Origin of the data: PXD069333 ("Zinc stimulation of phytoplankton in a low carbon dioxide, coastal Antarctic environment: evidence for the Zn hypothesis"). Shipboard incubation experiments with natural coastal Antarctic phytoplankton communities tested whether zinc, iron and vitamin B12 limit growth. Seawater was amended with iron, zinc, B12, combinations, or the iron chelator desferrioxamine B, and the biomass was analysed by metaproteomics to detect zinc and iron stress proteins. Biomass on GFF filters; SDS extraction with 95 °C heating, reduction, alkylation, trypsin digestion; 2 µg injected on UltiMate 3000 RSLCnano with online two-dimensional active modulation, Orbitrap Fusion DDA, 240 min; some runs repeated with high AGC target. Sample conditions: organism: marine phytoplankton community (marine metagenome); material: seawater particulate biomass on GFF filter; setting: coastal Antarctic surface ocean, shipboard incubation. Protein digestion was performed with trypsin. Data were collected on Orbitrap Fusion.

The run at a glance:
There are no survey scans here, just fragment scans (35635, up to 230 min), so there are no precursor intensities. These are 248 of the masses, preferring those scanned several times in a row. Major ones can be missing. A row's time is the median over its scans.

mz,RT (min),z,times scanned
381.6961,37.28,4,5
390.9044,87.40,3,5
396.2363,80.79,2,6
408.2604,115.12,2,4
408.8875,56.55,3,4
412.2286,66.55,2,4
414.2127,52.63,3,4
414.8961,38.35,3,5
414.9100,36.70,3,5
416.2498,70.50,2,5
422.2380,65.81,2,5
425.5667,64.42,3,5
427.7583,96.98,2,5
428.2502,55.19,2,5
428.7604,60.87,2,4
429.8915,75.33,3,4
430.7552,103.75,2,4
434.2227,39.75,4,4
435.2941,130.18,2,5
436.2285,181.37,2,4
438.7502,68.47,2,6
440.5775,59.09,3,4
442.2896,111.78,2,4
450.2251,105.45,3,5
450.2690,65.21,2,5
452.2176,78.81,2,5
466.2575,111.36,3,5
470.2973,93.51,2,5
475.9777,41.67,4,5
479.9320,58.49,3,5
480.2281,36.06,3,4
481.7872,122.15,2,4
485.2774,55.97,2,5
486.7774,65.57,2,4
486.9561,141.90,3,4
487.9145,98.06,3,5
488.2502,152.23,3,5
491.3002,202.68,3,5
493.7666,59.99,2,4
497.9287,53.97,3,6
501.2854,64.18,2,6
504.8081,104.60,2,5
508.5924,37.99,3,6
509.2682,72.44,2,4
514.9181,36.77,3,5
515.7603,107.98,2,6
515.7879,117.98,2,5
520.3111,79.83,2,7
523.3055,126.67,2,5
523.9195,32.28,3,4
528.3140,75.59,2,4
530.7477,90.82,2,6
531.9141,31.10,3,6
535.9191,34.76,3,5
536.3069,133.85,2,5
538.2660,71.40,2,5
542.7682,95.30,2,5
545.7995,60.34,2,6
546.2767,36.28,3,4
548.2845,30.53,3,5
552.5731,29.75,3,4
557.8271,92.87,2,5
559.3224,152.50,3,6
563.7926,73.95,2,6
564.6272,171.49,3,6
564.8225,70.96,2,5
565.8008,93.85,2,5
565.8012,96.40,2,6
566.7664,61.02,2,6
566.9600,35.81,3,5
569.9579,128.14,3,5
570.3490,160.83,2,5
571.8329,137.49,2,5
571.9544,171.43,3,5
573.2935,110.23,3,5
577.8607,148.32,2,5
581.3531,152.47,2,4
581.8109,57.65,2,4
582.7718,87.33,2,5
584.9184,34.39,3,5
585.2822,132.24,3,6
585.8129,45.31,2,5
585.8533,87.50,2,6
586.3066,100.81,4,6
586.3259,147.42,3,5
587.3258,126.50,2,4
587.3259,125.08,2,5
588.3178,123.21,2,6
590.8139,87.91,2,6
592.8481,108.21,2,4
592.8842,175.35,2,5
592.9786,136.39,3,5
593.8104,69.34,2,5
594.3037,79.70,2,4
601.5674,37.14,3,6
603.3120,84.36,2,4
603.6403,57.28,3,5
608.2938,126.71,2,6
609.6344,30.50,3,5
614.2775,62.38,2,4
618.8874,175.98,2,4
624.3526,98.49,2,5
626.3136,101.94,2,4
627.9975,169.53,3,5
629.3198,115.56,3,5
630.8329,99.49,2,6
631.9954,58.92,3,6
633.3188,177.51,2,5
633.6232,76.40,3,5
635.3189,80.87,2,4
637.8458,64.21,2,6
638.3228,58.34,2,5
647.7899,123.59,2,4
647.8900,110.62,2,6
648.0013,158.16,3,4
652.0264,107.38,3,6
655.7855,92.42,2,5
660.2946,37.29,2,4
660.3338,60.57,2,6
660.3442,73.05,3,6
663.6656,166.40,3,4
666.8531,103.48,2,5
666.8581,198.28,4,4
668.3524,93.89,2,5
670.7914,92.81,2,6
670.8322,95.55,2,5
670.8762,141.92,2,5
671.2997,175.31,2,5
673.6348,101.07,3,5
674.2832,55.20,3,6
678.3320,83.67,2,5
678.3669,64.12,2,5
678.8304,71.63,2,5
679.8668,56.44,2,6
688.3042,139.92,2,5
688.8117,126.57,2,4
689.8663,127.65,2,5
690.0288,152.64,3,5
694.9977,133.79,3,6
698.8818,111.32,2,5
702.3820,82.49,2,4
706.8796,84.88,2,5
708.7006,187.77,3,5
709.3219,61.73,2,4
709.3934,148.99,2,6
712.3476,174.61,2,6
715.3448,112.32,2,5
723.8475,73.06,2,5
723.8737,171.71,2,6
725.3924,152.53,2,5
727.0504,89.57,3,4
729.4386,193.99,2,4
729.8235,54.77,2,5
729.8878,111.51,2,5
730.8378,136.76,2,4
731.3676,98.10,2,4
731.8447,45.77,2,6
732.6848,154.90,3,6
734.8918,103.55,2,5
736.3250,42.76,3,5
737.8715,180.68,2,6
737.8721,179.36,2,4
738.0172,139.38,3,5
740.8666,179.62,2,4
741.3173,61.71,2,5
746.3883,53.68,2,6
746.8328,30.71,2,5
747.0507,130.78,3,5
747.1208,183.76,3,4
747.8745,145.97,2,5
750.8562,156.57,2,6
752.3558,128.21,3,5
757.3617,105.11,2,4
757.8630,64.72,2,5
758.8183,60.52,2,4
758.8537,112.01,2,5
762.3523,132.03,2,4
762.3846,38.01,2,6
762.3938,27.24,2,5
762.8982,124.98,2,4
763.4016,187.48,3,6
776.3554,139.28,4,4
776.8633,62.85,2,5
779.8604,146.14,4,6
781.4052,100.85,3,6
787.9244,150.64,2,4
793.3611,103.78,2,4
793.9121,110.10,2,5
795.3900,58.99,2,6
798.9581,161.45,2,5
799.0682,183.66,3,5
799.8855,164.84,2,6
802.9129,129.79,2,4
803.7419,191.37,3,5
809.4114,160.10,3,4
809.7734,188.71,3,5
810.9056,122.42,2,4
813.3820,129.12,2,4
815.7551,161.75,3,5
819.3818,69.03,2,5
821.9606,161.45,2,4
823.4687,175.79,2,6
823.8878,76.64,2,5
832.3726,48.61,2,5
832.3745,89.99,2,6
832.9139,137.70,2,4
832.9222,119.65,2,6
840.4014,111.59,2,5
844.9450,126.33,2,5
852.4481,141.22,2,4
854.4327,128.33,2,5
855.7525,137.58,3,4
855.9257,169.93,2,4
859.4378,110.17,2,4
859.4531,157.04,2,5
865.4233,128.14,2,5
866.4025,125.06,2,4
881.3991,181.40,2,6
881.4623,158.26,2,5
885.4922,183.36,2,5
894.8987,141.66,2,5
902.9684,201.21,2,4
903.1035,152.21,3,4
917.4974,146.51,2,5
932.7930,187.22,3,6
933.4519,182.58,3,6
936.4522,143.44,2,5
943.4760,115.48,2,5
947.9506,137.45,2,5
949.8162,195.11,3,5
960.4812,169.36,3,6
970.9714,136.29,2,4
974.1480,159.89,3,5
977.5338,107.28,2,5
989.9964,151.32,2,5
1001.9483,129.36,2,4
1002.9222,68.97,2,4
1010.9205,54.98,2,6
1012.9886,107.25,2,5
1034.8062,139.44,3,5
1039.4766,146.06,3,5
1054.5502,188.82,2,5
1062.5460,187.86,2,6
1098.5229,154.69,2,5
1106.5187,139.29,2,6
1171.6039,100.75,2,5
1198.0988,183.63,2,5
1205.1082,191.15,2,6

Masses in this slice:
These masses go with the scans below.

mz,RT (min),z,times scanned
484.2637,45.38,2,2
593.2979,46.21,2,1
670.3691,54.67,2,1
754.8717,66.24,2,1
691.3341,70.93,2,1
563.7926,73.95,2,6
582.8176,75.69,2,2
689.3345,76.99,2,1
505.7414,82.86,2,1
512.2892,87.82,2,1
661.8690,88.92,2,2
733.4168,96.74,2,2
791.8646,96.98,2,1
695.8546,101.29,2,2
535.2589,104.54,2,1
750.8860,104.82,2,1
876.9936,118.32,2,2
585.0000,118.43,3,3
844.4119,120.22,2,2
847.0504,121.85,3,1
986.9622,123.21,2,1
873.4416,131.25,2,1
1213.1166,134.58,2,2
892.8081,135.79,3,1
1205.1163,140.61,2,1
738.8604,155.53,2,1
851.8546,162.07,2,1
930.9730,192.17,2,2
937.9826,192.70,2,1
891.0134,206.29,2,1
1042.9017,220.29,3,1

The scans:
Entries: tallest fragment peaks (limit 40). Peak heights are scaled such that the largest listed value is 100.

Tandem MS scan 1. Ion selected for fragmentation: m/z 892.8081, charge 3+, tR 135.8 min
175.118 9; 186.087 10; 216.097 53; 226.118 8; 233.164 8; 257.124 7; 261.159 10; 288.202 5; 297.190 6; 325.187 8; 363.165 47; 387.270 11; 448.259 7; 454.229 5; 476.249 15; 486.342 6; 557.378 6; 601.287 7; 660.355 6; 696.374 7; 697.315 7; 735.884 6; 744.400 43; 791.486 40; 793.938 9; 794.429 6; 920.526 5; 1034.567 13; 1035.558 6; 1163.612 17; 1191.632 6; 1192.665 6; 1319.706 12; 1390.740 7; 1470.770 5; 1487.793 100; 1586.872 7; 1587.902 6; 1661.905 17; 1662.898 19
Fragment annotation: y_1 (175.118), internal GQ (186.087), b_2 (216.097), internal PAG (226.118), internal FL-28 (233.164), internal AGQ (257.124), internal FL (261.159), y_2 (288.202), internal QVP (325.187), b_3 (363.165), y_3 (387.270), internal PAGVE (454.229), b_4 (476.249), y_4 (486.342), y_5 (557.378), y_12^2 (660.355), y_14-17^2 (735.884), y_14^2 (744.400), y_7 (791.486), y_15^2 (793.938), y_8 (920.526), y_9 (1034.567), y_10 (1163.612), y_12 (1319.706), y_13 (1390.740), y_14-17 (1470.770), y_14 (1487.793), y_15 (1586.872)
Potential peptides:
* SQFLLTGSAGQVPAGVENEPHAVVLR, probability 99%

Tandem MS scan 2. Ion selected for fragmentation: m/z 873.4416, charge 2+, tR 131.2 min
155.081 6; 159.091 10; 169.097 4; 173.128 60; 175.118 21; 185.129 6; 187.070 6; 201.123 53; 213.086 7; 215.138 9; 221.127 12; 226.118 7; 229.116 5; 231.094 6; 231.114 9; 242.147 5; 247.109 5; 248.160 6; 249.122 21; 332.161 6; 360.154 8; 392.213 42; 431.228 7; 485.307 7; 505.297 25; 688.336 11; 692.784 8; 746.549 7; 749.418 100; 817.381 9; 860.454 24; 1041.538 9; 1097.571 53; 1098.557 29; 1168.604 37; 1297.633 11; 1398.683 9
Fragment annotation: a_2 (173.128), b_2 (201.123), internal FT-28 (221.127), internal QP (226.118), internal FT-18 (231.114), y_2 (248.160), internal FT (249.122), y_4 (392.213), b_4-18 (431.228), y_5 (505.297), b_7-18 (688.336), y_7 (749.418), y_8-17 (860.454), y_10 (1097.571), y_11 (1168.604), y_12 (1297.633), y_13 (1398.683)
Potential peptides:
* TVFTEAGYQPFIGSTK, probability 99%

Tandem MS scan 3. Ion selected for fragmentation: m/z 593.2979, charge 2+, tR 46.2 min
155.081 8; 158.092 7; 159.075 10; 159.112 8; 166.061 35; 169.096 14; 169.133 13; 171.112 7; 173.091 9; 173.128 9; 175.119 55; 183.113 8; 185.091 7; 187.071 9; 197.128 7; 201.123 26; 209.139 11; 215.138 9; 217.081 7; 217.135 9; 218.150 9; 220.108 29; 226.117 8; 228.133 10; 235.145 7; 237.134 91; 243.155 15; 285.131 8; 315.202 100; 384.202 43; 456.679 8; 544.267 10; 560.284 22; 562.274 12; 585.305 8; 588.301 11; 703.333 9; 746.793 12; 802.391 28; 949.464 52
Fragment annotation: internal AS (159.075), internal PA (169.096), internal DA (187.071), y_2-17 (201.123), a_2 (209.139), y_2 (218.150), b_2 (237.134), y_3 (315.202), b_3 (384.202), y_6 (588.301), y_7 (703.333), y_8 (802.391), y_9 (949.464)
Potential peptides:
* VHFVDASDPAK, probability 99%

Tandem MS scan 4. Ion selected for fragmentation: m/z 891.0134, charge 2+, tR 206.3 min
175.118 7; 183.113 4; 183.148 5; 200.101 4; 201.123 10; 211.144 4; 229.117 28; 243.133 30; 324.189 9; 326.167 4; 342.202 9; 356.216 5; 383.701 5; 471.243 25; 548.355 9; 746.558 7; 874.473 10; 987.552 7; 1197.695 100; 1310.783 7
Fragment annotation: y_1 (175.118), internal LP-28 (183.148), a_2 (201.123), internal LP (211.144), b_2 (229.117), internal IE (243.133), b_3-18 (324.189), internal PDI (326.167), b_3 (342.202), internal IEL (356.216), b_4 (471.243), y_4 (548.355), y_7 (874.473), y_8 (987.552), y_10 (1197.695), y_11 (1310.783)
Potential peptides:
* EVIELPLLNPDIFLR, probability 99%

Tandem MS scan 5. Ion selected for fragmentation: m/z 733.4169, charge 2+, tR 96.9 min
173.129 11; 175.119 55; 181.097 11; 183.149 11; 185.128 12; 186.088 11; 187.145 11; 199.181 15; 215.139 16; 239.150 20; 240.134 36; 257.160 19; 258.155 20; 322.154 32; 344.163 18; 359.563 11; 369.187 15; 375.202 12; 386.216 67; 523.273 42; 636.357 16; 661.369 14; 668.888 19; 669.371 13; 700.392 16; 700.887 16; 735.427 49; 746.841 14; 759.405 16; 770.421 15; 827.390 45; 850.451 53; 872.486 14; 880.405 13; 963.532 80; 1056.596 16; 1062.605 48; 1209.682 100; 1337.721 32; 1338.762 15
Fragment annotation: y_1 (175.119), b_2-18 (239.150), b_2-17 (240.134), b_2 (257.160), y_3-17 (369.187), internal QFV (375.202), y_3 (386.216), y_4 (523.273), y_5 (636.357), y_11^2 (669.371), y_6 (735.427), y_7 (850.451), y_8 (963.532), y_9 (1062.605), y_10 (1209.682), y_11 (1337.721)
Potential peptides:
* KQFVIDVLHPNR, probability 99%

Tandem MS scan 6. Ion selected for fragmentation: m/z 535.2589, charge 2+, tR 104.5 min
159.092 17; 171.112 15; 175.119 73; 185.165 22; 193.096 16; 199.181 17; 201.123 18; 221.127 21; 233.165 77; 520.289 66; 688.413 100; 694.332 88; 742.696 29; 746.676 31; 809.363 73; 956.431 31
Fragment annotation: y_1 (175.119), a_2 (233.165), y_4 (520.289), y_5 (694.332), y_6 (809.363), y_7 (956.431)
Potential peptides:
* LFDC[Propionamide]PTFR, probability 90%

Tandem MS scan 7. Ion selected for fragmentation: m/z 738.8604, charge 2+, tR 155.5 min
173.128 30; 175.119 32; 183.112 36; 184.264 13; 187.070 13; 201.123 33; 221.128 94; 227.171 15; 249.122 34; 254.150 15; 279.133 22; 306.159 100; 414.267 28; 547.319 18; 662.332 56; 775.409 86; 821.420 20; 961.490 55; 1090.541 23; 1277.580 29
Fragment annotation: a_2 (173.128), y_1 (175.119), b_2-18 (183.112), internal AD (187.070), b_2 (201.123), b_3-18 (254.150), y_2 (306.159), y_5 (662.332), y_6 (775.409), y_7 (961.490), y_8 (1090.541)
Potential peptides:
* VTADEWILQDMR, probability 99%

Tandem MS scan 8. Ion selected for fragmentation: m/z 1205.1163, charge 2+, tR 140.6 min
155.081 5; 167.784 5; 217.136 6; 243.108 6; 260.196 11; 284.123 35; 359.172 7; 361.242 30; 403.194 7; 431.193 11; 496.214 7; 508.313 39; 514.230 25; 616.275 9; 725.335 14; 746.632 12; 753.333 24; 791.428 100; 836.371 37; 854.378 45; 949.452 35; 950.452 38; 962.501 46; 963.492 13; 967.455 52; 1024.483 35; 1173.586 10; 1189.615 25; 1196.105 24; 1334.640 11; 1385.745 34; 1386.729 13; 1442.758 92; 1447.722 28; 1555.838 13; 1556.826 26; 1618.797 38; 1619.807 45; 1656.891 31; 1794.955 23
Fragment annotation: internal GP (155.081), a_2 (217.136), internal NQ (243.108), y_2 (260.196), internal PGE (284.123), b_3 (359.172), y_3 (361.242), internal PGEF (431.193), internal QEHT (496.214), y_4 (508.313), b_5 (616.275), a_6 (725.335), b_6 (753.333), y_7 (791.428), b_7-18 (836.371), b_7 (854.378), b_8-18 (949.452), b_8-18 iso1 (950.452), y_9 (962.501), b_8 (967.455), b_9 (1024.483), y_11 (1189.615), prec-18^2 (1196.105), b_12 (1334.640), y_13 (1385.745), y_14 (1442.758), b_13 (1447.722), y_15 (1555.838), b_15 (1618.797), b_15 iso1 (1619.807), y_16 (1656.891)
Potential peptides:
* LMNQEHTIGPVNIGNPGEFTIK, probability 99%

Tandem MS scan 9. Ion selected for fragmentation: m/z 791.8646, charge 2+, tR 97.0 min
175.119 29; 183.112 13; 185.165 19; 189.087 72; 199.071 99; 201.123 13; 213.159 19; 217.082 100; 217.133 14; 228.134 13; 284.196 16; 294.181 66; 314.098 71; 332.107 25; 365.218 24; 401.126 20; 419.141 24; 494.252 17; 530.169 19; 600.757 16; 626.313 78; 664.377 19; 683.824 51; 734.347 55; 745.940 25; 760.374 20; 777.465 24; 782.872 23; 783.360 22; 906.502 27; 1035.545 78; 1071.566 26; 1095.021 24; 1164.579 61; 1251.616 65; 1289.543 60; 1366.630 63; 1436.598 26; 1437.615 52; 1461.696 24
Fragment annotation: y_1 (175.119), a_2 (189.087), b_2-18 (199.071), b_2 (217.082), b_3-18 (314.098), b_3 (332.107), b_4-18 (401.126), b_4 (419.141), b_5-18 (530.169), y_10^2 (626.313), y_5 (664.377), y_11^2 (683.824), y_12^2 (734.347), y_6 (777.465), prec-17^2 (783.360), y_7 (906.502), y_8 (1035.545), y_9 (1164.579), y_10 (1251.616), y_11 (1366.630)
Potential peptides:
* DTDSEEELKE[Methyl]AFR, probability 50%
* DTDSEEELK[Methyl]EAFR, probability 35%
Too few site-determining ions to place the modification firmly.

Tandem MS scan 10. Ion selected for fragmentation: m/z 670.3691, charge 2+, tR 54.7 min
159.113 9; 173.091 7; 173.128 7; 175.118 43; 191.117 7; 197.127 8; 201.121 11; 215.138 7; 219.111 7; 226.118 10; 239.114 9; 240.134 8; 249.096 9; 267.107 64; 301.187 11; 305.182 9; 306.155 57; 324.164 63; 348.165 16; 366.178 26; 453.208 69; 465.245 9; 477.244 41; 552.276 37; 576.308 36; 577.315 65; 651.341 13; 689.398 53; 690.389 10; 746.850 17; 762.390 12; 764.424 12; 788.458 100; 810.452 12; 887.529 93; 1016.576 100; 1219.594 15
Fragment annotation: none made
Potential peptides: no peptide assigned

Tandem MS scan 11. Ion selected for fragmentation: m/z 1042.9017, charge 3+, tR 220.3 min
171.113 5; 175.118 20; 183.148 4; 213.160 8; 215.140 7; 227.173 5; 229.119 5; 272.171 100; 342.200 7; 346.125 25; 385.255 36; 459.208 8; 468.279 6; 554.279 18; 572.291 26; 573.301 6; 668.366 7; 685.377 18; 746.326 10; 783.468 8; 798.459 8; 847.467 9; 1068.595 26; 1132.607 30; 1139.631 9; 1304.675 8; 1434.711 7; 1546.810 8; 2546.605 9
Fragment annotation: internal LG (171.113), y_1 (175.118), internal TL (215.140), internal LL (227.173), internal DL (229.119), y_2 (272.171), internal DLL (342.200), b_3 (346.125), y_3 (385.255), b_4 (459.208), internal PLSLG (468.279), b_5-18 (554.279), b_5 (572.291), b_6 (685.377), y_7-64 (783.468), b_7 (798.459), y_7 (847.467), y_10-64 (1068.595), y_10 (1132.607), y_11-64 (1139.631), y_12 (1304.675), y_14 (1546.810)
Potential peptides:
* TEDLLLLDVTPLSLGLETAGEVM[Oxidation]TTLIPR, probability 90%

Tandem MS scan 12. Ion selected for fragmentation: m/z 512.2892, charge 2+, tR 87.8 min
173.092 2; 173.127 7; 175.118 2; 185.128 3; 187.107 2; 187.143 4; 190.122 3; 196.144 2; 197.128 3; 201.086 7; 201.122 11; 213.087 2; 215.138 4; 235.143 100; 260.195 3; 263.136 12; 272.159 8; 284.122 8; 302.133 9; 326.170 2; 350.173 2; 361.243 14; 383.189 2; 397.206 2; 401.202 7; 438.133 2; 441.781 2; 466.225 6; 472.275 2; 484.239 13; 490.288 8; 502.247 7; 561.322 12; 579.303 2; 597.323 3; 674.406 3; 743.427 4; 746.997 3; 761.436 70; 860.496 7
Fragment annotation: internal AE-28 (173.092), internal SL-28 (173.127), internal LA (185.128), internal VS (187.107), internal TI-28 (187.143), internal TI-18 (197.128), internal AE (201.086), internal SL (201.122), internal TI (215.138), a_2 (235.143), y_2 (260.195), b_2 (263.136), y_5-18^2 (272.159), internal AET-18 (284.122), internal AET (302.133), b_3 (350.173), y_3 (361.243), internal SLAE (401.202), y_4-18 (472.275), y_4 (490.288), y_5 (561.322), y_6 (674.406), y_7-18 (743.427), y_7 (761.436), y_8 (860.496)
Potential peptides:
* YVSLAETIK, probability 99%

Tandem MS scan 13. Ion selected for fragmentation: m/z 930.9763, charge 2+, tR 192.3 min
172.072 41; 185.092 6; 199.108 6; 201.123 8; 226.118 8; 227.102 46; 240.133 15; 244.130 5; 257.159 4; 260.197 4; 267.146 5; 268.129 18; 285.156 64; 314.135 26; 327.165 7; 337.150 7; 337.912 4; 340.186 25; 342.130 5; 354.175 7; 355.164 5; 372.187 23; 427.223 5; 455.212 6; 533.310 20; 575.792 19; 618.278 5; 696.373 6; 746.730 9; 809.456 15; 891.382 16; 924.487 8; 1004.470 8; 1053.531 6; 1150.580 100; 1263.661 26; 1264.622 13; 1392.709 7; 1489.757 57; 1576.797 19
Fragment annotation: b_2 (172.072), internal SP (185.092), internal PE-28 (199.108), internal LS (201.123), internal PE (227.102), a_3 (257.159), y_2 (260.197), b_3-18 (267.146), b_3-17 (268.129), b_3 (285.156), internal SPE (314.135), internal PEL (340.186), internal PED (342.130), b_4-18 (354.175), b_4-17 (355.164), b_4 (372.187), internal LPED (455.212), y_4 (533.310), y_9^2 (575.792), internal PEDLY (618.278), y_5 (696.373), y_6 (809.456), y_7 (924.487), y_8 (1053.531), y_9 (1150.580), y_10 (1263.661), y_11 (1392.709), y_12 (1489.757), y_13 (1576.797)
Potential peptides:
* NGLSPELPEDLYC[Carbamidomethyl]LIK, probability 99%

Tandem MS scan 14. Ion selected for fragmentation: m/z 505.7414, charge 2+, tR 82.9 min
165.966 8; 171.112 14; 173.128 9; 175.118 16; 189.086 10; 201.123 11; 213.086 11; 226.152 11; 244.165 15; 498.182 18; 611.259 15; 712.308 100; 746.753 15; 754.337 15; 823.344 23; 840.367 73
Fragment annotation: b_2 (171.112), y_4 (498.182), y_5 (611.259), y_6 (712.308), y_7-17 (823.344), y_7 (840.367)
Potential peptides:
* GLQTINVDE plus a sodium ion in place of a proton (+21.982 Da), site not determined, probability 90%

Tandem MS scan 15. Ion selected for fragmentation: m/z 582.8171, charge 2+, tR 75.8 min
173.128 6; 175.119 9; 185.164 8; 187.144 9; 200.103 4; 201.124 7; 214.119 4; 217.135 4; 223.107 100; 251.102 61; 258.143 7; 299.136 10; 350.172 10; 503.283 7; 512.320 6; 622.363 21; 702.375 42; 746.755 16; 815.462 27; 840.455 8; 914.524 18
Fragment annotation: internal AQ (200.103), a_2 (223.107), b_2 (251.102), y_2-18 (258.143), b_3 (350.172), y_4 (503.283), y_6 (702.375), y_7 (815.462), y_8 (914.524)
Potential peptides:
* SYVLAQNIEK, probability 85%
* other, probability 15%

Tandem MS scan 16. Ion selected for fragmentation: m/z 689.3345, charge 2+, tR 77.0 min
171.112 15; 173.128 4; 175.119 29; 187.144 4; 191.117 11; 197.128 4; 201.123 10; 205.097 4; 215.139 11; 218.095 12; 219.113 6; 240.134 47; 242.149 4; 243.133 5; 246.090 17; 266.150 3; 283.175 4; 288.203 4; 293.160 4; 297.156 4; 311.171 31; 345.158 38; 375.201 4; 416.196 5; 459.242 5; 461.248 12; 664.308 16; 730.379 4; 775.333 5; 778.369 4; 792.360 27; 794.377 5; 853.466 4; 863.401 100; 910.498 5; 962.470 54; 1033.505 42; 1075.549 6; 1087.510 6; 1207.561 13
Fragment annotation: b_2 (171.112), internal SL-28 (173.128), y_1 (175.119), internal SL (201.123), internal C[Propionamide]A-28 (218.095), internal AVA (242.149), internal C[Propionamide]A (246.090), y_2 (288.203), b_3 (345.158), b_4 (416.196), y_5 (664.308), y_6-17 (775.333), y_6 (792.360), y_7 (863.401), y_8 (962.470), y_9 (1033.505), y_10 (1207.561)
Potential peptides:
* GLC[Propionamide]AVAQC[Carbamidomethyl]ESLR, probability 90%

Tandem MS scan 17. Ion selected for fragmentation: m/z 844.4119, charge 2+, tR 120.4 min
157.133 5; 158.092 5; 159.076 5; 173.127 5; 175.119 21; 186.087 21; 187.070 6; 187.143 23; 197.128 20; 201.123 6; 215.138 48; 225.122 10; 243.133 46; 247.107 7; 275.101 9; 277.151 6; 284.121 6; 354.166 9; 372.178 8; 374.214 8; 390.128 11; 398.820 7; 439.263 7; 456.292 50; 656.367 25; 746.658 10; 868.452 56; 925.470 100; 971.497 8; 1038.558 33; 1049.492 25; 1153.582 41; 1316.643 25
Fragment annotation: y_1-17 (158.092), internal DA-28 (159.076), y_1 (175.119), internal DA (187.070), a_2 (215.138), b_2-18 (225.122), b_2 (243.133), internal PDA (284.121), b_3-18 (354.166), b_3 (372.178), y_4-17 (439.263), y_4 (456.292), y_6 (656.367), y_8 (868.452), y_9 (925.470), y_10 (1038.558), y_11 (1153.582), y_12 (1316.643)
Potential peptides:
* ELEYDLGPDAEPALR, probability 99%

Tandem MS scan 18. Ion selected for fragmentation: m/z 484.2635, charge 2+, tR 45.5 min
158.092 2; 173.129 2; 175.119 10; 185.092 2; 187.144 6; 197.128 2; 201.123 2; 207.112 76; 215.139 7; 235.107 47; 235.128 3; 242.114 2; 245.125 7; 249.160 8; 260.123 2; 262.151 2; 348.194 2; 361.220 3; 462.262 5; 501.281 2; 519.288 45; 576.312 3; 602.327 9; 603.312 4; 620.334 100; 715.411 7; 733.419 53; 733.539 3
Fragment annotation: none made
Potential peptides: no peptide assigned

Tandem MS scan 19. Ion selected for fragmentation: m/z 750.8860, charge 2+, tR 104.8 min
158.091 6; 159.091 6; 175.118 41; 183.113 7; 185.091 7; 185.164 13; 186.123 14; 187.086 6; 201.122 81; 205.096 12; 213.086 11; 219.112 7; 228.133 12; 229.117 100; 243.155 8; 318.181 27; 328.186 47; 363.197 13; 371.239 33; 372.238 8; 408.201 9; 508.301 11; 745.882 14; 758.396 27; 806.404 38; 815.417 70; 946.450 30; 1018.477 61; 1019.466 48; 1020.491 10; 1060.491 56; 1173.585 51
Fragment annotation: y_1-17 (158.091), y_1 (175.118), a_2 (201.122), internal LN (228.133), b_2 (229.117), b_3 (328.186), y_3 (371.239), y_4 (508.301), y_6 (758.396), y_7 (815.417), y_8 (946.450), y_9 (1060.491), y_10 (1173.585)
Potential peptides:
* DLVLNMGYSHPVR, probability 99%

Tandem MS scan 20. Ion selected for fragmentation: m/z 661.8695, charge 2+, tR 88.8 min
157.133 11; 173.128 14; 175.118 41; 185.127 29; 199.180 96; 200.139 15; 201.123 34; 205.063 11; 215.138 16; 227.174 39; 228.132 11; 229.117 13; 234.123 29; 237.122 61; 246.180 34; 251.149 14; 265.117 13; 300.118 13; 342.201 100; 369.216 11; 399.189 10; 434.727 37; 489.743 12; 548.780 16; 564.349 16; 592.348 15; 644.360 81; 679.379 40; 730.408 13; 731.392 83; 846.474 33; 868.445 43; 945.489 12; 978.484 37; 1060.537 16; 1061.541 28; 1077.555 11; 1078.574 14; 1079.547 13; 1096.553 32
Fragment annotation: a_2 (199.180), internal ID-28 (201.123), b_2 (227.174), internal ID (229.117), y_2 (246.180), internal LH (251.149), internal PSD (300.118), b_3 (342.201), internal PSDV (399.189), y_8^2 (434.727), b_9^2 (489.743), y_10^2 (548.780), a_5 (564.349), b_5 (592.348), y_6 (644.360), b_6 (679.379), y_7 (731.392), y_8 (868.445), b_9 (978.484), b_10 (1077.555), y_10-17 (1079.547), y_10 (1096.553)
Potential peptides:
* LIDLHSPSDVVK, probability 99%

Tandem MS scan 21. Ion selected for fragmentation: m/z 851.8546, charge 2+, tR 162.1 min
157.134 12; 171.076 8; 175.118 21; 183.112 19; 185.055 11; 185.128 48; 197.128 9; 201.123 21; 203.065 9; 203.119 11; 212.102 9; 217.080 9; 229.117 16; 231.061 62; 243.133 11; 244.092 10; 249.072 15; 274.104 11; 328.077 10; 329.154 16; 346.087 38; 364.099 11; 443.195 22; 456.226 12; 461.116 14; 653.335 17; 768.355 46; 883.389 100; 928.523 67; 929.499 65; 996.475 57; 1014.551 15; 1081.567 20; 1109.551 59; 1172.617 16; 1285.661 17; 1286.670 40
Fragment annotation: internal LD-28 (201.123), internal NP (212.102), internal LD (229.117), y_2-18 (231.061), y_2 (249.072), b_3 (329.154), y_3-18 (346.087), y_3 (364.099), b_4 (443.195), y_4-18 (461.116), b_6 (653.335), b_7 (768.355), b_8 (883.389), b_9 (996.475), a_10 (1081.567), b_10 (1109.551)
Potential peptides:
* RGDNPLDDLLDDDDD, probability 99%

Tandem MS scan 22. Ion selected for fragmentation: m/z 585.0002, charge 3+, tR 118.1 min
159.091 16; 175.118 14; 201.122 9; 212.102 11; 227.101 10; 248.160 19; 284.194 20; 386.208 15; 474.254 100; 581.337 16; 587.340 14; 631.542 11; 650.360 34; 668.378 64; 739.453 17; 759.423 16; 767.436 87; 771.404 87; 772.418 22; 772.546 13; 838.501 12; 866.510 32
Fragment annotation: internal PE (227.101), y_2 (248.160), y_4 (474.254), b_5 (581.337), y_5 (587.340), b_6-18 (650.360), b_6 (668.378), y_7 (759.423), b_7 (767.436), b_8 (866.510)
Potential peptides:
* RPVIDSVVQTALPETK, probability 99%

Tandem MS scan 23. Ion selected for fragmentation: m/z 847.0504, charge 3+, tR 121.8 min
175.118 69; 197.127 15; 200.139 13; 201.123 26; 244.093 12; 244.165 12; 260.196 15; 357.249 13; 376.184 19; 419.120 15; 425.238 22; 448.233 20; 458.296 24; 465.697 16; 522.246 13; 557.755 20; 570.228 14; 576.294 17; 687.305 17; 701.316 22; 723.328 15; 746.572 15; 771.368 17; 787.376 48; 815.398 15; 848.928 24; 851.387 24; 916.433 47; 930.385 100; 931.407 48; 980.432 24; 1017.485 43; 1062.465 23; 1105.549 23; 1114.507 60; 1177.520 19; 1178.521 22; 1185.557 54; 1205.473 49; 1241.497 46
Fragment annotation: y_1 (175.118), internal GAD (244.093), y_3 (448.233), b_9^2 (465.697), b_10^2 (522.246), b_11^2 (557.755), b_5-18 (570.228), y_4 (576.294), b_6 (687.305), y_5 (723.328), b_15-18^2 (771.368), y_7 (851.387), y_8-64 (916.433), b_9 (930.385), y_8 (980.432), b_11 (1114.507), b_12 (1185.557), y_10 (1241.497)
Potential peptides:
* ETHGYVGADIAALC[Carbamidomethyl]TEGAM[Oxidation]QC[Carbamidomethyl]IR, probability 99%

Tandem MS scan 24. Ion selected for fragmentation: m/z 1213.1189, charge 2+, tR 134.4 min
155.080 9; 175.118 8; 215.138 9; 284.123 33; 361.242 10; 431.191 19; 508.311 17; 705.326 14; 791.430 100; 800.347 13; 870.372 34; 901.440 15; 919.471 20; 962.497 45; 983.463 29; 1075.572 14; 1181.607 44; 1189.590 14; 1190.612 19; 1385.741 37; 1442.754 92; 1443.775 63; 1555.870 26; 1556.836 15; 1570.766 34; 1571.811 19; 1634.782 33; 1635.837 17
Relative to scan 8, this peptide measures about 16.01 Da heavier. Shared peaks include scan 8's y_3, y_4, y_7, y_9, y_13, y_14 and y_15. Moved by the same mass: that scan's b_7 to 870.372, b_8 to 983.463, b_15 to 1634.782.
Fragment annotation: internal GP (155.080), internal TI (215.138), internal PGE (284.123), y_3 (361.242), internal PGEF (431.191), y_4 (508.311), b_6-64 (705.326), y_7 (791.430), b_7 (870.372), y_9 (962.497), b_8 (983.463), y_10 (1075.572), y_13 (1385.741), y_14 (1442.754), y_15 (1555.870), b_15 (1634.782)
Potential peptides:
* LM[Oxidation]NQEHTIGPVNIGNPGEFTIK, probability 90%

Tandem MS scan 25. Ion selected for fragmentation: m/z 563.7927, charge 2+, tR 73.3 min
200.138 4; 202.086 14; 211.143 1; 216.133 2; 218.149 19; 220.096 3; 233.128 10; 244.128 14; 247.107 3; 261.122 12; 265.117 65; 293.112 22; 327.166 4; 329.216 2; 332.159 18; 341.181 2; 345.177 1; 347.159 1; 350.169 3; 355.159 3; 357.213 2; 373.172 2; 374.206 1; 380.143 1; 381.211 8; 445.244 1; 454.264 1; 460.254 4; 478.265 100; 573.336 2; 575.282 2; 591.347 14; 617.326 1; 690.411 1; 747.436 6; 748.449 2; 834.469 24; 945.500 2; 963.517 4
Fragment annotation: y_2-18 (200.138), internal IP (211.143), y_2 (218.149), internal PY-28 (233.128), internal SGV (244.128), internal PY (261.122), a_2 (265.117), b_2 (293.112), internal PYA (332.159), internal SGVI (357.213), internal ESGV (373.172), internal IPY (374.206), b_3 (380.143), y_3 (381.211), internal IPYA (445.244), y_4-18 (460.254), y_4 (478.265), y_5 (591.347), y_6 (690.411), y_7 (747.436), y_8 (834.469), y_9-18 (945.500), y_9 (963.517)
Potential peptides:
* YESGVIPYAK, probability 99%

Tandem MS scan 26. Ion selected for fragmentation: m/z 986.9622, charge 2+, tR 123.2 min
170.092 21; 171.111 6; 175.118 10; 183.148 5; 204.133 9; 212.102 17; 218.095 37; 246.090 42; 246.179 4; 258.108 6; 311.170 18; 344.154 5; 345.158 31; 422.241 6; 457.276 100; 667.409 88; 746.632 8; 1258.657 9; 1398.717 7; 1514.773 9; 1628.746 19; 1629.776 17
Fragment annotation: internal PN (212.102), a_2 (218.095), b_2 (246.090), y_2 (246.179), internal PNV (311.170), b_3 (345.158), internal PLPN (422.241), y_4 (457.276), y_6 (667.409), y_13 (1398.717), y_15 (1628.746)
Potential peptides:
* NMVDDSGTDEEIPLPNVK, probability 90%

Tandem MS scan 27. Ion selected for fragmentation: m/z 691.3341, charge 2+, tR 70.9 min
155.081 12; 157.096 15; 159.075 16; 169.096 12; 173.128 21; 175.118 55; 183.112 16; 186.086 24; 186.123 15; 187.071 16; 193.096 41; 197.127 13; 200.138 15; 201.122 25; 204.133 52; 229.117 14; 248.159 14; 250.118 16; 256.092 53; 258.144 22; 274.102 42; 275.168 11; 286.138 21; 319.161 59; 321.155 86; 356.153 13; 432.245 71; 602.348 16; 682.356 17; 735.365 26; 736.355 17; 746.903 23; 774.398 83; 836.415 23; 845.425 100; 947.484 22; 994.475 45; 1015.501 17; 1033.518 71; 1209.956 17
Fragment annotation: b_3 (186.086), y_2-18 (186.123), y_2 (204.133), internal DAV (286.138), y_3 (319.161), y_4 (432.245), y_6 (602.348), y_8 (774.398), y_9 (845.425), y_11-18 (1015.501), y_11 (1033.518)
Potential peptides:
* AGGYSTAGDAVLDGK, probability 99%

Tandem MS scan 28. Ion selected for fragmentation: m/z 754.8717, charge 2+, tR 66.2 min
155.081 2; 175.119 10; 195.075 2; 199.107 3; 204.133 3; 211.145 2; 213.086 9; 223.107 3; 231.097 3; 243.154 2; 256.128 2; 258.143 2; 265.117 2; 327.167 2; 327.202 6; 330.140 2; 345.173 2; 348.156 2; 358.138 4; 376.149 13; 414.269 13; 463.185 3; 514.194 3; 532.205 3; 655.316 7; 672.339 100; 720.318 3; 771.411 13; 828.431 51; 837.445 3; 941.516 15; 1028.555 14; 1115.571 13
Fragment annotation: y_1 (175.119), b_2-18 (213.086), b_2 (231.097), internal PAS (256.128), internal SLG (258.143), internal TY (265.117), internal ASGN (330.140), b_3-18 (376.149), b_4-18 (463.185), y_7-17 (655.316), y_7 (672.339), b_7-18 (720.318), y_8 (771.411), y_9 (828.431), y_10 (941.516), y_11 (1028.555), y_12 (1115.571)
Potential peptides:
* ETYSSLGVPASGNAR, probability 99%

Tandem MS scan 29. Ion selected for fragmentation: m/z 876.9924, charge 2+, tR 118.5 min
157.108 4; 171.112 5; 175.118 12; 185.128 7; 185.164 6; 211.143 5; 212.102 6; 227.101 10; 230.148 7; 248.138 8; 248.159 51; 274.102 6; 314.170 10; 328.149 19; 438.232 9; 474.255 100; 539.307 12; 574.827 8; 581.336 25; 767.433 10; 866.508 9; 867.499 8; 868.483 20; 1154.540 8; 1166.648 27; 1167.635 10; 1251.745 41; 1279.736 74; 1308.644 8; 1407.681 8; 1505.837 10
Same neutral mass as scan 22, at another charge and at about the same time. Recurring here: that scan's b_5, b_7, b_8, y_2 and y_4.
Fragment annotation: internal AL (185.128), internal LP (211.143), internal PE (227.101), y_2-18 (230.148), y_2 (248.159), internal PET (328.149), y_4 (474.255), b_10-18^2 (539.307), b_11-18^2 (574.827), b_5 (581.336), b_7 (767.433), b_8 (866.508), prec-17^2 (868.483), b_11 (1166.648), a_12 (1251.745), b_12 (1279.736), b_14 (1505.837)
Potential peptides:
* RPVIDSVVQTALPETK, probability 90%

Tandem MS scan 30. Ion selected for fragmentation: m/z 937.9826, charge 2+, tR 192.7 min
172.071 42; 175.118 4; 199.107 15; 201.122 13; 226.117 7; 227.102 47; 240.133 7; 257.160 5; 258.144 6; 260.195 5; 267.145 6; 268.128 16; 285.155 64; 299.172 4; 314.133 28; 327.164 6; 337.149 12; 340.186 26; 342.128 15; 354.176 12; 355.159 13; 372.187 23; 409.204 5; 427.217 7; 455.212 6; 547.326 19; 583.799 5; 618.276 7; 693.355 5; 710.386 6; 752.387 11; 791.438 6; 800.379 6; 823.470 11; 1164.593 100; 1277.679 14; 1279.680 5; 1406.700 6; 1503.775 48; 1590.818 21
Compared with scan 13, this peptide measures about 14.01 Da heavier. Recurring here: scan 13's b_2, b_3, b_4 and y_2. Moved by the same mass: that scan's y_4 to 547.326, y_5 to 710.386, y_6 to 823.470, y_9 to 1164.593, y_10 to 1277.679.
Fragment annotation: b_2 (172.071), internal PE-28 (199.107), internal LS (201.122), internal PE (227.102), internal GLS-18 (240.133), a_3 (257.160), internal GLS (258.144), y_2 (260.195), b_3-18 (267.145), b_3-17 (268.128), b_3 (285.155), internal SPE (314.133), internal PEL (340.186), internal PED (342.128), b_4-18 (354.176), b_4-17 (355.159), b_4 (372.187), internal LSPE (427.217), internal LPED (455.212), y_4 (547.326), internal PEDLY (618.276), b_7-18 (693.355), y_5 (710.386), y_12^2 (752.387), y_6 (823.470), y_9 (1164.593), y_10 (1277.679), y_11 (1406.700), y_12 (1503.775), y_13 (1590.818)
Potential peptides:
* NGLSPELPEDLYC[Propionamide]LIK, probability 75%
* other, probability 25%

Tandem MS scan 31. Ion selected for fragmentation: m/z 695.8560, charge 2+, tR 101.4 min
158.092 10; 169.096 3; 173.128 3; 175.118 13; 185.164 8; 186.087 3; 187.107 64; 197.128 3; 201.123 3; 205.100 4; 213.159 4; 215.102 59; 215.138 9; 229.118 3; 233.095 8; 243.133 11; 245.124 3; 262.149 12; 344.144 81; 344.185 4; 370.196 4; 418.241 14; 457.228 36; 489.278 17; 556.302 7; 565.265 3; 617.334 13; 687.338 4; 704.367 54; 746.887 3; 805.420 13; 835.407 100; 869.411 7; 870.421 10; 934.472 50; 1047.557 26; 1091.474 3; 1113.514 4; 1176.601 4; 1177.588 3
Fragment annotation: y_1-17 (158.092), y_1 (175.118), internal LV-28 (185.164), a_2 (187.107), internal VE-28 (201.123), internal LV (213.159), b_2 (215.102), internal EL-28 (215.138), internal VE (229.118), internal EL (243.133), y_2-17 (245.124), y_2 (262.149), b_3 (344.144), y_4 (418.241), b_4 (457.228), y_5 (489.278), b_5 (556.302), y_6 (617.334), b_6 (687.338), y_7 (704.367), y_8 (835.407), y_9 (934.472), y_10 (1047.557), y_11 (1176.601)
Potential peptides:
* DVELVMSQAGVSR, probability 99%

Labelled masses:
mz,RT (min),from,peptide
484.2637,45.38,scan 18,not assigned
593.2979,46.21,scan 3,VHFVDASDPAK
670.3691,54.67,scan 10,not assigned
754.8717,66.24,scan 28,ETYSSLGVPASGNAR
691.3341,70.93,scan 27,AGGYSTAGDAVLDGK
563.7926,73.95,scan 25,YESGVIPYAK
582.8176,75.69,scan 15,SYVLAQNIEK
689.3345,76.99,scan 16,GLC[Propionamide]AVAQC[Carbamidomethyl]ESLR
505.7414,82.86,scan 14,GLQTINVDE with a sodium ion in place of a proton (+21.982 Da); the site is not settled
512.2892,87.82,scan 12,YVSLAETIK
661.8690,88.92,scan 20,LIDLHSPSDVVK
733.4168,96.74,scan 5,KQFVIDVLHPNR
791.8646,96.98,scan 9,DTDSEEELKE[Methyl]AFR (site uncertain)
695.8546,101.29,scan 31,DVELVMSQAGVSR
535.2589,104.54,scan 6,LFDC[Propionamide]PTFR
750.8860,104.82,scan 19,DLVLNMGYSHPVR
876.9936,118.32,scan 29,RPVIDSVVQTALPETK
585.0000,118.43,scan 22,RPVIDSVVQTALPETK
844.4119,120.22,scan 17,ELEYDLGPDAEPALR
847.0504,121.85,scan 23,ETHGYVGADIAALC[Carbamidomethyl]TEGAM[Oxidation]QC[Carbamidomethyl]IR
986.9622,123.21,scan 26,NMVDDSGTDEEIPLPNVK
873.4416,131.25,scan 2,TVFTEAGYQPFIGSTK
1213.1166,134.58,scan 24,LM[Oxidation]NQEHTIGPVNIGNPGEFTIK
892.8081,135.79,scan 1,SQFLLTGSAGQVPAGVENEPHAVVLR
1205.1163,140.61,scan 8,LMNQEHTIGPVNIGNPGEFTIK
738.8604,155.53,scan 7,VTADEWILQDMR
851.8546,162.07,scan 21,RGDNPLDDLLDDDDD
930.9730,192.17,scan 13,NGLSPELPEDLYC[Carbamidomethyl]LIK
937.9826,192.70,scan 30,NGLSPELPEDLYC[Propionamide]LIK (uncertain)
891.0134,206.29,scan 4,EVIELPLLNPDIFLR
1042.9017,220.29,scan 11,TEDLLLLDVTPLSLGLETAGEVM[Oxidation]TTLIPR